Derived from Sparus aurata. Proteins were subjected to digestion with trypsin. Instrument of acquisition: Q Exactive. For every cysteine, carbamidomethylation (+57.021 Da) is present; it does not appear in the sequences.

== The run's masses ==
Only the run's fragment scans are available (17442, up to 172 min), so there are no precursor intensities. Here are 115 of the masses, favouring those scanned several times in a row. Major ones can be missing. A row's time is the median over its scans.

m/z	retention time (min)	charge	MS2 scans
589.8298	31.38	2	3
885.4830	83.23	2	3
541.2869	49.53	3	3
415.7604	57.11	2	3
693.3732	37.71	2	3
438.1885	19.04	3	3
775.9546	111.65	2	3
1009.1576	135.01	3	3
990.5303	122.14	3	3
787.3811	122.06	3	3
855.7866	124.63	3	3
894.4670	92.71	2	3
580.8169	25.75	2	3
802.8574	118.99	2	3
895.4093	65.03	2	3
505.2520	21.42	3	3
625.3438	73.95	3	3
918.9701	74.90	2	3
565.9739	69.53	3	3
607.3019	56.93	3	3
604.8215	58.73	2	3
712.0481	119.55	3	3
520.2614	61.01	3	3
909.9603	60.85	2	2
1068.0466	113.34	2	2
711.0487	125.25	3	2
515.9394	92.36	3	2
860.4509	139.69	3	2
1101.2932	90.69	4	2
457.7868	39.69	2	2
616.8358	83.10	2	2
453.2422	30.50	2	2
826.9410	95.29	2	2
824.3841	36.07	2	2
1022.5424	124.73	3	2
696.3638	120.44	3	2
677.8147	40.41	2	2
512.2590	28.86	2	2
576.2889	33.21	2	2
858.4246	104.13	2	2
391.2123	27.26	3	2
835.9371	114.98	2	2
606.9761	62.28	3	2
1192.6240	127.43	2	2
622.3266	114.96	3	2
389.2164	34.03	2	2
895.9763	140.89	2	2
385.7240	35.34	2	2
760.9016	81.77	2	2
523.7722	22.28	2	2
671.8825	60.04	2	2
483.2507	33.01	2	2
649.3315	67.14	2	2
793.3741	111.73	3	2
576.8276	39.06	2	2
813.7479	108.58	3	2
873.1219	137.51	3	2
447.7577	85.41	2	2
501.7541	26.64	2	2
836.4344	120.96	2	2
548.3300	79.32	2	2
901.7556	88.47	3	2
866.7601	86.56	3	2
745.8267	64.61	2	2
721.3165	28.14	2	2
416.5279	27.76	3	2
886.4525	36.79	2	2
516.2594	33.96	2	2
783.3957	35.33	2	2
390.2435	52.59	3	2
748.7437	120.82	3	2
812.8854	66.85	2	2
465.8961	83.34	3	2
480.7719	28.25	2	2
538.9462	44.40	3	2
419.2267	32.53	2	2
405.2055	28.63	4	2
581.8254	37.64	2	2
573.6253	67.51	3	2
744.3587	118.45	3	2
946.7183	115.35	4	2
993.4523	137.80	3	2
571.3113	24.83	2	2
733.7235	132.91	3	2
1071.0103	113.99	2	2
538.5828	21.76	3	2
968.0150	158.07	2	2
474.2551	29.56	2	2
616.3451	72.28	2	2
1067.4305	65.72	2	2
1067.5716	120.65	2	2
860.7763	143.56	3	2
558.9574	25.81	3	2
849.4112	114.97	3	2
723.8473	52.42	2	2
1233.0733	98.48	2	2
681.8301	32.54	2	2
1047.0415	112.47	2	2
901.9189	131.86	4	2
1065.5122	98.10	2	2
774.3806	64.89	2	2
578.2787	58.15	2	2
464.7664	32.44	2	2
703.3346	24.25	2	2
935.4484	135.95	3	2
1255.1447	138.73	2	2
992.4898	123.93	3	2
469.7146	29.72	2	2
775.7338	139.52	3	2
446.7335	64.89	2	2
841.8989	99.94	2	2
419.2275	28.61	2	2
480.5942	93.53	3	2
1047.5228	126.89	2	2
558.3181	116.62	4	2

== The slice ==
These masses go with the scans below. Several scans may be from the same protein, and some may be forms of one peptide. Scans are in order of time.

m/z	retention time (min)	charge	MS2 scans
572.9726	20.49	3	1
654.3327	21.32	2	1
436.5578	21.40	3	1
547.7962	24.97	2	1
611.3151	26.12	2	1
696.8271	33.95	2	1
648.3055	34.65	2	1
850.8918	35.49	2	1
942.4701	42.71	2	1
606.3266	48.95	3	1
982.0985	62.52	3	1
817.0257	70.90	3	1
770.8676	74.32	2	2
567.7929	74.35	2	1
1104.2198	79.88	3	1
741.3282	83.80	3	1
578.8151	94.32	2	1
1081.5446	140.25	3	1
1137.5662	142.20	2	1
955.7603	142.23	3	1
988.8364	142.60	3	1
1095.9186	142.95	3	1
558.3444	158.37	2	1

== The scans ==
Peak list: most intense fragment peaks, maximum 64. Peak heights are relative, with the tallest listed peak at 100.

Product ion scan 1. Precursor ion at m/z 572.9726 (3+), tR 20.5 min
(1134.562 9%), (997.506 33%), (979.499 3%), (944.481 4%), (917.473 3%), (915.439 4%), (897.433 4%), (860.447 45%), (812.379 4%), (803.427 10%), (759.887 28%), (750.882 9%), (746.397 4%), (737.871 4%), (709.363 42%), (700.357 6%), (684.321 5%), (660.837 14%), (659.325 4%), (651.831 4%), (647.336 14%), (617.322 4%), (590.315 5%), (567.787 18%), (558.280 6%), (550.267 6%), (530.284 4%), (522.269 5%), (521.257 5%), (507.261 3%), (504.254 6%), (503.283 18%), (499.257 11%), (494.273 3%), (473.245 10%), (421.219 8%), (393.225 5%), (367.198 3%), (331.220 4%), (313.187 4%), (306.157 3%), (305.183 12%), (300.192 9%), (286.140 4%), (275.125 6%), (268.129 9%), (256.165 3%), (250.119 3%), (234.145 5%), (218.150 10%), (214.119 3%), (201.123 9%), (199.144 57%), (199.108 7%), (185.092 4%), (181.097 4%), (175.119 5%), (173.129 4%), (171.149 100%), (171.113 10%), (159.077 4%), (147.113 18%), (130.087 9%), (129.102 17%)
Matched peaks: 129.102 is y(1)-H2O; 130.087 is y(1)-NH3; 147.113 is y(1); 159.077 is internal-SA; 171.113 is internal-TP-CO; 171.149 is a(2); 181.097 is internal-TP-H2O; 185.092 is internal-PS; 199.108 is internal-TP; 199.144 is b(2); 201.123 is y(2)-NH3; 214.119 is internal-GGV; 218.150 is y(2); 268.129 is internal-TPS-H2O; 275.125 is internal-HH; 286.140 is internal-TPS; 300.192 is b(3); 305.183 is y(3); 421.219 is internal-PSVH; 473.245 is y(15)+++; 499.257 is y(11)++; 503.283 is y(5); 558.280 is internal-PSVHH; 567.787 is y(12)++; 590.315 is y(6); 617.322 is y(13)++; 647.336 is y(7); 651.831 is y(14)-H2O++; 660.837 is y(14)++; 700.357 is y(15)-H2O++; 709.363 is y(15)++; 746.397 is y(8); 750.882 is y(16)-H2O++; 759.887 is y(16)++; 803.427 is y(9); 860.447 is y(10); 979.499 is y(11)-H2O; 997.506 is y(11); 1134.562 is y(12)
Matches:
1) VVTPSVHHGGVGSPTSAK - near certain

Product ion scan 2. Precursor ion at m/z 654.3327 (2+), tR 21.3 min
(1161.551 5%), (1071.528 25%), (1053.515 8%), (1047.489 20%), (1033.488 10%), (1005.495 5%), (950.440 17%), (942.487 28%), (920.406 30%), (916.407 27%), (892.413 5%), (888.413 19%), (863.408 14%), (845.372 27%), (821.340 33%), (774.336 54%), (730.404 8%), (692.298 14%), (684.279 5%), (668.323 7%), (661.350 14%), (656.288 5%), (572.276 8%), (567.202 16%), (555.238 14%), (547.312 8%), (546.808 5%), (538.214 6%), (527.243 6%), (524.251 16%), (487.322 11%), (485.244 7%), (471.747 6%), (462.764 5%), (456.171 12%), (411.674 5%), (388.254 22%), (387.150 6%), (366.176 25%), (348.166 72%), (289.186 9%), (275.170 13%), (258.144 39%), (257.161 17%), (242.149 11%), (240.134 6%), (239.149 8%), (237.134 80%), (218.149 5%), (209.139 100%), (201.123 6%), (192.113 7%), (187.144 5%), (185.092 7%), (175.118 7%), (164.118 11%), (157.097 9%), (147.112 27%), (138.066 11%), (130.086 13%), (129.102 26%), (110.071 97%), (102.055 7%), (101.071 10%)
Matched peaks: 101.071 is Q immonium; 102.055 is E immonium; 110.071 is H immonium; 129.102 is y(1)-H2O; 130.086 is y(1)-NH3; 147.112 is y(1); 209.139 is a(2); 237.134 is b(2); 242.149 is internal-IQ; 257.161 is y(2)-H2O; 258.144 is y(2)-NH3; 275.170 is y(2); 348.166 is b(3)-H2O; 366.176 is b(3); 388.254 is y(3); 456.171 is internal-EPDN; 471.747 is y(8)++; 487.322 is y(4); 555.238 is internal-PDNEV; 572.276 is b(10)-H2O++; 668.323 is internal-PDNEVI; 692.298 is b(6); 730.404 is y(6); 821.340 is b(7); 892.413 is a(8); 920.406 is b(8); 942.487 is y(8); 1005.495 is a(9); 1033.488 is b(9); 1053.515 is y(9)-H2O; 1071.528 is y(9); 1161.551 is b(10)
Matches:
1) HVEPDNEVIQK - near certain
Probable co-eluting peptide: RAEAGSSDAAPSSDGSLDAAK, 3+, precursor 654.97. Ions: 218.149 is y(2); 289.186 is y(3); 485.244 is b(5); 661.350 is y(7); 774.336 is b(8); 845.372 is b(9); 863.408 is y(9); 916.407 is b(10); 950.440 is y(10); 1047.489 is y(11)

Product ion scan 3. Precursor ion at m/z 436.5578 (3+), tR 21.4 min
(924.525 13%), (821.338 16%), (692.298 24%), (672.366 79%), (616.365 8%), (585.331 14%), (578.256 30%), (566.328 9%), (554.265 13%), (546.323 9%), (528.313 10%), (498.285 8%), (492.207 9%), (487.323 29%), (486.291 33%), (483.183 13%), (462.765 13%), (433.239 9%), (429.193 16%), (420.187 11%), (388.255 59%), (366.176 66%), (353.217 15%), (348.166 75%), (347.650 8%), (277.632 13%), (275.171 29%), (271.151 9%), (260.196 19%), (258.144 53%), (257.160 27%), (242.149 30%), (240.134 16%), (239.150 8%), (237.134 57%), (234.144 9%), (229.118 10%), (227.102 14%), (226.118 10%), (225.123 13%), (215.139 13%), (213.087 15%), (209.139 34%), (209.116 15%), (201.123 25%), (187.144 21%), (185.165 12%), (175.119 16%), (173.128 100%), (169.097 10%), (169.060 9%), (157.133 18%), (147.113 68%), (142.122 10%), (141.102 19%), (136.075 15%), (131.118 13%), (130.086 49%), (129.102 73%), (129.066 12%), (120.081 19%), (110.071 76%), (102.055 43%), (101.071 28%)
The same neutral mass as scan 2, at another charge and at about the same time. The peaks in common include that scan's b(2), b(3), b(6), b(7), y(1), y(2), y(3) and y(4).
Matched peaks: 101.071 is Q immonium; 102.055 is E immonium; 110.071 is H immonium; 129.102 is y(1)-H2O; 130.086 is y(1)-NH3; 147.113 is y(1); 201.123 is internal-VE-CO; 209.139 is a(2); 213.087 is internal-PD; 227.102 is internal-EP; 229.118 is internal-VE; 237.134 is b(2); 242.149 is internal-IQ; 257.160 is y(2)-H2O; 258.144 is y(2)-NH3; 275.171 is y(2); 348.166 is b(3)-H2O; 366.176 is b(3); 388.255 is y(3); 487.323 is y(4); 578.256 is b(5); 616.365 is y(5); 692.298 is b(6); 821.338 is b(7)
Matches:
1) HVEPDNEVIQK - near certain

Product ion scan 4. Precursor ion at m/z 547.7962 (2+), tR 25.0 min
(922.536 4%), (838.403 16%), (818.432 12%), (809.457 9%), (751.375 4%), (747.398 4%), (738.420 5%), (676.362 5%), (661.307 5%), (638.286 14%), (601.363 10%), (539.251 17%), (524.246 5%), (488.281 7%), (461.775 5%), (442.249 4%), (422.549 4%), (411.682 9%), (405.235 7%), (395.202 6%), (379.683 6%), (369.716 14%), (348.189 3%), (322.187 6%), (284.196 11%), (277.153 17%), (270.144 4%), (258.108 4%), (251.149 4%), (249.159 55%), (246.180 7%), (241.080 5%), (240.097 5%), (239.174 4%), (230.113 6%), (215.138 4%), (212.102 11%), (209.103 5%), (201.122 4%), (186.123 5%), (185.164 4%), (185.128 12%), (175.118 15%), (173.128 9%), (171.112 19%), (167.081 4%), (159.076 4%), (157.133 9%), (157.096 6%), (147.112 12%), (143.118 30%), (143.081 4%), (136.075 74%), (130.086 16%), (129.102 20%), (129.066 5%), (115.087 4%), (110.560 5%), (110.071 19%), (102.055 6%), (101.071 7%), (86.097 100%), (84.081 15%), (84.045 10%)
Matched peaks: 84.081 is K-NH3 immonium; 86.097 is L/I immonium; 101.071 is internal-AG-CO; 115.087 is internal-AA-CO; 129.066 is internal-AG; 129.102 is y(1)-H2O; 130.086 is y(1)-NH3; 136.075 is Y immonium; 143.081 is internal-AA; 147.112 is y(1); 157.133 is internal-LA-CO; 159.076 is internal-GT; 185.128 is internal-LA; 212.102 is internal-AGT-H2O; 230.113 is internal-AGT; 246.180 is y(2); 249.159 is a(2); 277.153 is b(2); 348.189 is b(3); 676.362 is y(7); 747.398 is y(8); 818.432 is y(9)
Matches:
1) YLAAGTSNAVK - near certain
Probable co-eluting peptide: AVIAHINQVK, 2+, precursor 546.83. Ions: 171.112 is b(2); 284.196 is b(3); 488.281 is y(4); 601.363 is y(5); 738.420 is y(6); 809.457 is y(7); 922.536 is y(8)

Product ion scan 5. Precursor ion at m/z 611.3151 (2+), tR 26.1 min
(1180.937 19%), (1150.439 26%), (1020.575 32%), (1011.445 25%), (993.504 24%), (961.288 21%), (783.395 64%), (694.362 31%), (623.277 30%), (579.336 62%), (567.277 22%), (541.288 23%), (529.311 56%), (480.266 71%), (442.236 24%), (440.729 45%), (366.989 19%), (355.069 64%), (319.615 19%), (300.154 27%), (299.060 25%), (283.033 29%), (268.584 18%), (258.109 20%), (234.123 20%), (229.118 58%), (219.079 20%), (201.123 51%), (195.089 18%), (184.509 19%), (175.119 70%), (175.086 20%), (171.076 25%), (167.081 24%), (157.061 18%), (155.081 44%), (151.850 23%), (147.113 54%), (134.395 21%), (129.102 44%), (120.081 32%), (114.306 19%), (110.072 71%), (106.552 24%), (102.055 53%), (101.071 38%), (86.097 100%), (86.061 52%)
Matched peaks: 102.055 is E immonium; 110.072 is H immonium; 175.119 is y(1); 201.123 is a(2); 229.118 is b(2); 300.154 is b(3); 480.266 is y(4); 579.336 is y(5); 694.362 is y(6); 993.504 is y(9)
Matches:
1) VEAEVDVPAHR - near certain

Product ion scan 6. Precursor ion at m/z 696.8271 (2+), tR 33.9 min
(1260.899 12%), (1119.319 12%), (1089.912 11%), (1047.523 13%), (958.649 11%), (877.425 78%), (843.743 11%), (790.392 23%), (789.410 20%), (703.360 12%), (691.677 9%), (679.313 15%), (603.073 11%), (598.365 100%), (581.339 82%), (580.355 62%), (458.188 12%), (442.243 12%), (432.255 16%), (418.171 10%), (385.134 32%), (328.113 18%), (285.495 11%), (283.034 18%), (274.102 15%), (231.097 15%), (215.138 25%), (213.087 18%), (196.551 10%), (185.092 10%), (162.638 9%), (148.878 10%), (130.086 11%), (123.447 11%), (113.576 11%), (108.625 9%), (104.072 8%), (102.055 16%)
Matched peaks: 102.055 is a(1); 130.086 is y(1)-NH3; 213.087 is b(2)-H2O; 231.097 is b(2); 274.102 is internal-TDG; 328.113 is b(3)-H2O; 385.134 is b(4)-H2O; 458.188 is internal-AQEE; 703.360 is y(6); 790.392 is y(7); 877.425 is y(8); 1047.523 is y(10)
Matches:
1) ETDGLSSAQEEVK - very likely

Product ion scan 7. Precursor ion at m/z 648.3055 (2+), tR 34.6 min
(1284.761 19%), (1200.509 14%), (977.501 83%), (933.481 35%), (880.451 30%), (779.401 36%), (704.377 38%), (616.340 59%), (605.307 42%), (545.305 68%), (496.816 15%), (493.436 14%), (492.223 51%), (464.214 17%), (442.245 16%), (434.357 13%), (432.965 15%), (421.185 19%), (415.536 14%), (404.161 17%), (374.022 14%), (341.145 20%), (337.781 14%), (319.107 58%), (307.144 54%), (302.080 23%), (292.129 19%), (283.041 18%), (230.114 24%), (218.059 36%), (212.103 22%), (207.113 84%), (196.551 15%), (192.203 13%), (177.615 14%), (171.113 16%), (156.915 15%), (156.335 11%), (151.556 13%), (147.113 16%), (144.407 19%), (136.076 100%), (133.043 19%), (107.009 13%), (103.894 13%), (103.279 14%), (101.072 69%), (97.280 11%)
Matched peaks: 133.043 is a(1); 136.076 is Y immonium; 218.059 is b(2); 319.107 is b(3); 545.305 is y(5); 616.340 is y(6); 779.401 is y(7); 880.451 is y(8); 977.501 is y(9)
Matches:
1) CGTPTYAPSVSR - near certain

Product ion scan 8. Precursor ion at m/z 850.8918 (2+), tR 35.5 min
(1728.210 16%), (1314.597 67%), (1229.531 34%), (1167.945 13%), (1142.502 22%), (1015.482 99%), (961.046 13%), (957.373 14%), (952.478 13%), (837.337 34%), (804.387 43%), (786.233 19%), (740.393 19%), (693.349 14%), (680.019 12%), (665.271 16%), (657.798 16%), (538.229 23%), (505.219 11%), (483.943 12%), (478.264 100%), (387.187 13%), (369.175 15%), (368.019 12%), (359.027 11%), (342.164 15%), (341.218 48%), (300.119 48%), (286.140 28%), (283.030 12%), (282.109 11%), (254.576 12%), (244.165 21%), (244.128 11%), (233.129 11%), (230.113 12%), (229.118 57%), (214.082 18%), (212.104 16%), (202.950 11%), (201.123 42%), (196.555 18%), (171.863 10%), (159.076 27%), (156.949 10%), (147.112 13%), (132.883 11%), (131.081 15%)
Matched peaks: 131.081 is internal-GT-CO; 147.112 is y(1); 159.076 is internal-GT; 201.123 is a(2); 212.104 is internal-PN; 229.118 is b(2); 282.109 is internal-PSD-H2O; 286.140 is b(3); 300.119 is internal-PSD; 369.175 is b(4)-H2O; 387.187 is b(4); 478.264 is y(4); 538.229 is internal-PNPND; 657.798 is y(12)++; 804.387 is y(7); 1015.482 is y(9); 1314.597 is y(12)
Matches:
1) VEGTPSDPNPNDPYAK - very likely

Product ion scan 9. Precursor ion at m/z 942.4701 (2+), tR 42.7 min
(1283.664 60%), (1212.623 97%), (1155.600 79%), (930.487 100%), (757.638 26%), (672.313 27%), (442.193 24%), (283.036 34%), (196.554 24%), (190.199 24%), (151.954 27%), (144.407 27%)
Matched peaks: 442.193 is internal-PSGAE; 672.313 is b(8); 930.487 is y(9); 1155.600 is y(11); 1212.623 is y(12); 1283.664 is y(13)
Matches:
1) GVMGGQAAGPQPSGAETIQK - toss-up

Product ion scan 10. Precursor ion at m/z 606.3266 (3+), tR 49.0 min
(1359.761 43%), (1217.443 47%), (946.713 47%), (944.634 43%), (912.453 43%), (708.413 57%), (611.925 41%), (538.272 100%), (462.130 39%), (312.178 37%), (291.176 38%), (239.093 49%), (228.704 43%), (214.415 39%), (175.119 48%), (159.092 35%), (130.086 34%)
Matched peaks: 175.119 is y(1); 312.178 is y(2); 538.272 is y(4); 708.413 is b(6)
Matches:
1) LNRPQVITDELPEHR - very likely

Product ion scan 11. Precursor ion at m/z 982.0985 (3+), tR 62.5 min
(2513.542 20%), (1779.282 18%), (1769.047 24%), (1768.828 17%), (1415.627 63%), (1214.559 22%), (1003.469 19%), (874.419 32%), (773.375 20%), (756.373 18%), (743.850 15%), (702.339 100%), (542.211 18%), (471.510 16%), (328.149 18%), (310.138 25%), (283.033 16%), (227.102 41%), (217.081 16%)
Matched peaks: 217.081 is a(2); 227.102 is internal-PE; 310.138 is internal-PET-H2O; 328.149 is internal-PET; 542.211 is b(5)-H2O; 702.339 is y(7); 773.375 is y(8); 874.419 is y(9); 1003.469 is y(10); 1415.627 is y(14)
Matches:
1) DEVSEAEQTAAPETAPEGEETAPAGSENK - toss-up

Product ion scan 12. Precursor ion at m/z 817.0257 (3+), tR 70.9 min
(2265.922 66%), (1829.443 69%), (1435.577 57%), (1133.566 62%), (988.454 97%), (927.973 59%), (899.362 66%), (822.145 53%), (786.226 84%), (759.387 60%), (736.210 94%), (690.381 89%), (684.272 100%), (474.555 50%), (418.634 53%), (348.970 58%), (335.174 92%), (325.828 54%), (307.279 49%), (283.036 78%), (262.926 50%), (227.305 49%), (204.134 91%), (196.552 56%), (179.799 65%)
Matched peaks: 204.134 is y(2); 335.174 is y(3); 684.272 is b(6); 690.381 is y(6); 899.362 is b(9)
Matches:
1) SSWHDASAGYNETDTHLEIMGK - toss-up

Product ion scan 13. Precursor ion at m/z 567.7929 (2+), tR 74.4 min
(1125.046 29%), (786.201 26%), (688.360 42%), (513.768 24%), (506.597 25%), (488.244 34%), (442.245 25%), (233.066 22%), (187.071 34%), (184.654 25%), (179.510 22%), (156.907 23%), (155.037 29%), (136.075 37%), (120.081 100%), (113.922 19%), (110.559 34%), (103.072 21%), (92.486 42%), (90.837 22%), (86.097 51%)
Matched peaks: 86.097 is L/I immonium; 120.081 is F immonium; 187.071 is b(2); 488.244 is y(4); 688.360 is y(6)
Matches:
1) GEFLSISPER - likely

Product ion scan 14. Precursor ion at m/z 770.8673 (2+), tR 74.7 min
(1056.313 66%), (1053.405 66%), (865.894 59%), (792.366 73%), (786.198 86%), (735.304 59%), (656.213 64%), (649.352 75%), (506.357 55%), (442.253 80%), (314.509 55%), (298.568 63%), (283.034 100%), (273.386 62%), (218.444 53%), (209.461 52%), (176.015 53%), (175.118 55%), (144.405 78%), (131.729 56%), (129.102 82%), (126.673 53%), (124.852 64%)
Matched peaks: none
Matches: no confident match

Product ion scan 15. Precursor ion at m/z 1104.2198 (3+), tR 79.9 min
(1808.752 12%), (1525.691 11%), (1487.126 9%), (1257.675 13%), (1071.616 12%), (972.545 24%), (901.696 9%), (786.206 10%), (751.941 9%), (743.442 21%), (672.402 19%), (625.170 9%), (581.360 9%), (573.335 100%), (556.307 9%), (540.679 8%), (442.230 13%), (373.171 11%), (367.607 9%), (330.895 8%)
Matched peaks: 373.171 is b(4)-H2O; 556.307 is y(5)-NH3; 573.335 is y(5); 672.402 is y(6); 743.442 is y(7); 972.545 is y(9); 1071.616 is y(10); 1257.675 is y(12); 1525.691 is b(16)-NH3
Matches:
1) STTTPTPPQASTADVSPAQTNGEVTQAVPTVTR - toss-up

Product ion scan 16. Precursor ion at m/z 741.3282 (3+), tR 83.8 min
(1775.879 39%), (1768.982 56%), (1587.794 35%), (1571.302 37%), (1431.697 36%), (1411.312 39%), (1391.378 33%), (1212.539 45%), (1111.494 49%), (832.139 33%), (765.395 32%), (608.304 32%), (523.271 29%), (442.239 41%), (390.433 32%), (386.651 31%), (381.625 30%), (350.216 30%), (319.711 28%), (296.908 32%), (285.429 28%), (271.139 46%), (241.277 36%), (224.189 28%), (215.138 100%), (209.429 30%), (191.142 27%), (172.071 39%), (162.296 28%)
Matched peaks: none
Matches: no confident match

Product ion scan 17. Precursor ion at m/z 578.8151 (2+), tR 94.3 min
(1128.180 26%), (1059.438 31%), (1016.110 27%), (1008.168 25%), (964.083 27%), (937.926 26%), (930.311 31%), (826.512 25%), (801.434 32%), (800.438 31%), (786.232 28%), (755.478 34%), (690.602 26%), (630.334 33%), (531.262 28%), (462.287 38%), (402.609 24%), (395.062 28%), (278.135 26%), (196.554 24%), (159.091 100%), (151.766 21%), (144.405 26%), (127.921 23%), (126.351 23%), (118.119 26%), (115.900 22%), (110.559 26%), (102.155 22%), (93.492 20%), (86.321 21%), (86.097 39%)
Matched peaks: 86.097 is L/I immonium; 159.091 is W immonium; 531.262 is y(5); 630.334 is y(6); 800.438 is y(8); 801.434 is y(8) M+1
Matches:
1) GLWGLVNNAGR - very likely

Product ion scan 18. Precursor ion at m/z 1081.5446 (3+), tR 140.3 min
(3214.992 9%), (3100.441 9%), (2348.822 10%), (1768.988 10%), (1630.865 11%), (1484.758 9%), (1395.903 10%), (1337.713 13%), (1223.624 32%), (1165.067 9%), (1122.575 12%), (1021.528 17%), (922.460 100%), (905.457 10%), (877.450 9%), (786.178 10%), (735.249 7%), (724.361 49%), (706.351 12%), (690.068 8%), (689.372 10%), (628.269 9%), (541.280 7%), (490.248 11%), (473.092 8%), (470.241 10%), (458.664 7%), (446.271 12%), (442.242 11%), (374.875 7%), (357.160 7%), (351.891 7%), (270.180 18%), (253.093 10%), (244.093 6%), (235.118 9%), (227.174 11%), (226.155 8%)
Matched peaks: 227.174 is internal-LL; 235.118 is internal-PH; 270.180 is b(3); 490.248 is y(4); 706.351 is y(6)-H2O; 724.361 is y(6); 922.460 is y(8); 1021.528 is y(9); 1122.575 is y(10); 1165.067 is y(21)++; 1223.624 is y(11)
Matches:
1) VGLLSMANAGPNTNGSQFFITTVPTPHLDDK - very likely

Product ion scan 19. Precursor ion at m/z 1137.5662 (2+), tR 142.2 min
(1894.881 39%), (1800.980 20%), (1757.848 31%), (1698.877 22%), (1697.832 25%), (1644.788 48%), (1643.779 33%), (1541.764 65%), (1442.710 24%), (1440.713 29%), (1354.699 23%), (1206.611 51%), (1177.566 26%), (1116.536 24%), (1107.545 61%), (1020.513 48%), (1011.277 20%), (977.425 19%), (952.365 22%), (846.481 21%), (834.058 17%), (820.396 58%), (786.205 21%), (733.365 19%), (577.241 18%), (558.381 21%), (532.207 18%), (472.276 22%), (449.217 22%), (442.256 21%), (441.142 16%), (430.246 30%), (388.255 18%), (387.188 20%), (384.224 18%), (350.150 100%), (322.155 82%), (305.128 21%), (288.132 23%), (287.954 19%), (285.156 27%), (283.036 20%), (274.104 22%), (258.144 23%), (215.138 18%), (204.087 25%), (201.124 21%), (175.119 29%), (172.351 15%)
Matched peaks: 201.124 is internal-VT; 215.138 is internal-TL; 258.144 is y(2)-NH3; 285.156 is internal-VQG; 322.155 is a(2); 350.150 is b(2); 384.224 is internal-VQGV; 388.255 is y(3); 449.217 is b(3); 472.276 is y(4)-NH3; 733.365 is b(6); 820.396 is y(7); 1020.513 is y(9); 1107.545 is y(10); 1206.611 is y(11); 1440.713 is y(13); 1541.764 is y(14)
Matches:
1) WYVQGVTSFVSSLGCNTLQK - near certain

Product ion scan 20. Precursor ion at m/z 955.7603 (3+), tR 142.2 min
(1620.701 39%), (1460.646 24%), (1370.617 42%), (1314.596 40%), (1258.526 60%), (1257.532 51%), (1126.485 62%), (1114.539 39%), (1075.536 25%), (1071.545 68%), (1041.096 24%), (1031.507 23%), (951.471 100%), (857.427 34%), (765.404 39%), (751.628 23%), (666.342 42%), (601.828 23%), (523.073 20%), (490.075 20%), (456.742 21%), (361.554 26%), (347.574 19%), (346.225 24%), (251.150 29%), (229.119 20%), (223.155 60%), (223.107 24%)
Matched peaks: 223.155 is a(2); 251.150 is b(2); 346.225 is b(3)-H2O; 666.342 is b(6); 765.404 is b(7); 951.471 is b(9); 1114.539 is b(10); 1126.485 is y(9); 1257.532 is y(10); 1258.526 is y(10) M+1; 1314.596 is b(12)-H2O; 1370.617 is y(11); 1620.701 is y(13)
Matches:
1) HILGMNVADYMSYLMEEDEDAYKK - very likely

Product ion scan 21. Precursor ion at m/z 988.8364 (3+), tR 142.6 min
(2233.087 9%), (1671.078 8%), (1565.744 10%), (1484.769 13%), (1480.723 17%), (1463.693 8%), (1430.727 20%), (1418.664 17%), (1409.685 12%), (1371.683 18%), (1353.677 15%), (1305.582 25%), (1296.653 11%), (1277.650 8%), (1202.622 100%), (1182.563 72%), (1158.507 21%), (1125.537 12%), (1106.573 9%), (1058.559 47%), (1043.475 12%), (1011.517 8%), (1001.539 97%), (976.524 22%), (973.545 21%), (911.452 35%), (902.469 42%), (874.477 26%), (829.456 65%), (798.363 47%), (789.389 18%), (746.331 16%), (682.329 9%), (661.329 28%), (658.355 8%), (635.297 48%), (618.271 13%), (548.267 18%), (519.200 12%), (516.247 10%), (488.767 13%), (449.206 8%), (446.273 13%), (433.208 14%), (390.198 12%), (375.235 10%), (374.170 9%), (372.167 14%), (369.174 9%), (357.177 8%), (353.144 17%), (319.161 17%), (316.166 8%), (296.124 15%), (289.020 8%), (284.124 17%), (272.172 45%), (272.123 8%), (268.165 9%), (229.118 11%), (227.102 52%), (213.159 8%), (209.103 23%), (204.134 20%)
Matched peaks: 204.134 is y(2); 213.159 is internal-IV; 227.102 is internal-PE; 272.123 is internal-GDV; 284.124 is internal-GPE; 319.161 is y(3); 357.177 is internal-DQI; 390.198 is y(4); 548.267 is y(6); 618.271 is y(7)-NH3; 635.297 is y(7); 661.329 is b(5); 789.389 is b(6); 798.363 is y(8); 874.477 is a(7); 902.469 is b(7); 911.452 is y(9); 973.545 is a(8); 1001.539 is b(8); 1058.559 is b(9); 1125.537 is y(11); 1182.563 is y(12); 1353.677 is b(12)-H2O; 1371.683 is b(12); 1409.685 is y(14); 1463.693 is y(15)-NH3; 1480.723 is y(15); 1484.769 is b(13)
Matches:
1) RLFEDQIVGPESIANIGDVLYSGTADGK - near certain
Probable co-eluting peptide: AHYM(+15.99)VQPLAYHTPDCNCQGFIDLPEFPFALEPR, 4+, precursor 988.21. Ions: 209.103 is b(2); 272.172 is y(2); 372.167 is b(3); 519.200 is b(4); 746.331 is b(6); 829.456 is y(7); 976.524 is y(8); 1202.622 is y(10); 1430.727 is y(12)

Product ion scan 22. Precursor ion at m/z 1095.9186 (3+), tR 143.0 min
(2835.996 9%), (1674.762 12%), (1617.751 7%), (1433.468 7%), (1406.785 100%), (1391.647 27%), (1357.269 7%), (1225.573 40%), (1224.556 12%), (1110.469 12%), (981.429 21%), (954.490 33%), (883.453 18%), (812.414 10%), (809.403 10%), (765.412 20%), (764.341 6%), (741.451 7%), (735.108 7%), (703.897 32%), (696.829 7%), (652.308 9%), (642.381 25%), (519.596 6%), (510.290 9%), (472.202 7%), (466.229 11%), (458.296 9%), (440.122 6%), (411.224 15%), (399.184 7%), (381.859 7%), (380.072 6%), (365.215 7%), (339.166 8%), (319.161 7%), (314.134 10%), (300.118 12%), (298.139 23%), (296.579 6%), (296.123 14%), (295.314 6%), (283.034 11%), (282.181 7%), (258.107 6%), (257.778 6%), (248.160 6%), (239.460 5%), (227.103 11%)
Matched peaks: 248.160 is y(2); 258.107 is b(2); 298.139 is internal-PAE; 339.166 is b(3)-H2O; 365.215 is internal-VPPA; 411.224 is internal-PAEL; 458.296 is y(4); 472.202 is b(4); 510.290 is internal-PAELV; 642.381 is y(6); 703.897 is y(14)++; 741.451 is y(7); 812.414 is b(7); 883.453 is b(8); 954.490 is b(9); 1406.785 is y(14)
Matches:
1) QEVDVQIAAPAELVTESVPPAAVTEVPSPLTK - very likely
Probable co-eluting peptide: KSDLFQDDLYPDTAGPEPALEAEEWFDGK, 3+, precursor 1095.17. Ions: 319.161 is y(3); 466.229 is y(4); 652.308 is y(5); 981.429 is y(8); 1110.469 is y(9); 1225.573 is b(10); 1391.647 is y(12); 1674.762 is y(15)

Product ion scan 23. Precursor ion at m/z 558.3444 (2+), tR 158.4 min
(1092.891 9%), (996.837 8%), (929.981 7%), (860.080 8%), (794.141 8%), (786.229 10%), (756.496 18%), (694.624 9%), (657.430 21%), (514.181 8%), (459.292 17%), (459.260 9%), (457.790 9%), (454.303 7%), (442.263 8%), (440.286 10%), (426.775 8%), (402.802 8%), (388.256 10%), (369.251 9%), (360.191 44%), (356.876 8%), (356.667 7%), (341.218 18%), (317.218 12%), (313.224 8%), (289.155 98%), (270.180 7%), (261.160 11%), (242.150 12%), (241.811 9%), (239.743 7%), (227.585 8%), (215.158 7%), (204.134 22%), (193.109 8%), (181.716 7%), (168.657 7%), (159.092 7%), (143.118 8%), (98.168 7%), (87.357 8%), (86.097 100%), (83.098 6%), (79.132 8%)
Matched peaks: none
Matches: no confident match

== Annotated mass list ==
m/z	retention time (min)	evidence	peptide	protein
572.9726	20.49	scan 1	VVTPSVHHGGVGSPTSAK	ACOT11
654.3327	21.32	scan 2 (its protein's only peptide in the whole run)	HVEPDNEVIQK	HAGH (rests on one peptide)
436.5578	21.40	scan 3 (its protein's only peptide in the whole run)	HVEPDNEVIQK	HAGH (rests on one peptide)
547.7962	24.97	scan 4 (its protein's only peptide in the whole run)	YLAAGTSNAVK	RABL3 (rests on one peptide)
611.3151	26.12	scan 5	VEAEVDVPAHR	ACOT11
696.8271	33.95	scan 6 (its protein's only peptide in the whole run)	ETDGLSSAQEEVK	TMEM41B (rests on one peptide)
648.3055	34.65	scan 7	CGTPTYAPSVSR	Proproteinase E-like (A0A671WL09)
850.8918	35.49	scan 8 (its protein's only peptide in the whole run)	VEGTPSDPNPNDPYAK	GMPPA (rests on one peptide)
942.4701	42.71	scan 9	GVMGGQAAGPQPSGAETIQK (uncertain)	USO1, if the peptide is right
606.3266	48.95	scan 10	LNRPQVITDELPEHR	APMAP
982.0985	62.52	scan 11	DEVSEAEQTAAPETAPEGEETAPAGSENK (uncertain)	serbp1b, if the peptide is right
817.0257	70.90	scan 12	SSWHDASAGYNETDTHLEIMGK (uncertain)	GAMT, if the peptide is right
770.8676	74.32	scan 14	not assigned	-
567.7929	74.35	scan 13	GEFLSISPER (uncertain)	DAD1, if the peptide is right
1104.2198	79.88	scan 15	STTTPTPPQASTADVSPAQTNGEVTQAVPTVTR (uncertain)	EIF4G1, if the peptide is right
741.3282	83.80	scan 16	not assigned	-
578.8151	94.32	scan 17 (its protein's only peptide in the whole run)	GLWGLVNNAGR	rdh1 (rests on one peptide)
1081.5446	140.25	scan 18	VGLLSMANAGPNTNGSQFFITTVPTPHLDDK	PPID
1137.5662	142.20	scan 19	WYVQGVTSFVSSLGCNTLQK	Proproteinase E-like (A0A671WL09)
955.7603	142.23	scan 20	HILGMNVADYMSYLMEEDEDAYKK	RPL5
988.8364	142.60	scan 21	RLFEDQIVGPESIANIGDVLYSGTADGK	APMAP
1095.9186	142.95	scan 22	QEVDVQIAAPAELVTESVPPAAVTEVPSPLTK	EIF4G1
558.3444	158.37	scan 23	not assigned	-

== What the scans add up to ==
- Scans 1 and 5: 2 peptides of Acyl-coenzyme A thioesterase 11 (ACOT11, A0A671XTR2). These scans cover residues 417-427 and 463-480 of its 623 residues.
- Scans 7 and 19: 2 peptides of Proproteinase E-like (LOC115591486, A0A671WL09). These scans cover residues 17-28 and 227-246 of its 267 residues.
- Scans 10 and 21: 2 peptides of Adipocyte plasma membrane-associated protein (APMAP, A0A671Y6K2). These scans cover residues 12-26 and 92-119 of its 608 residues.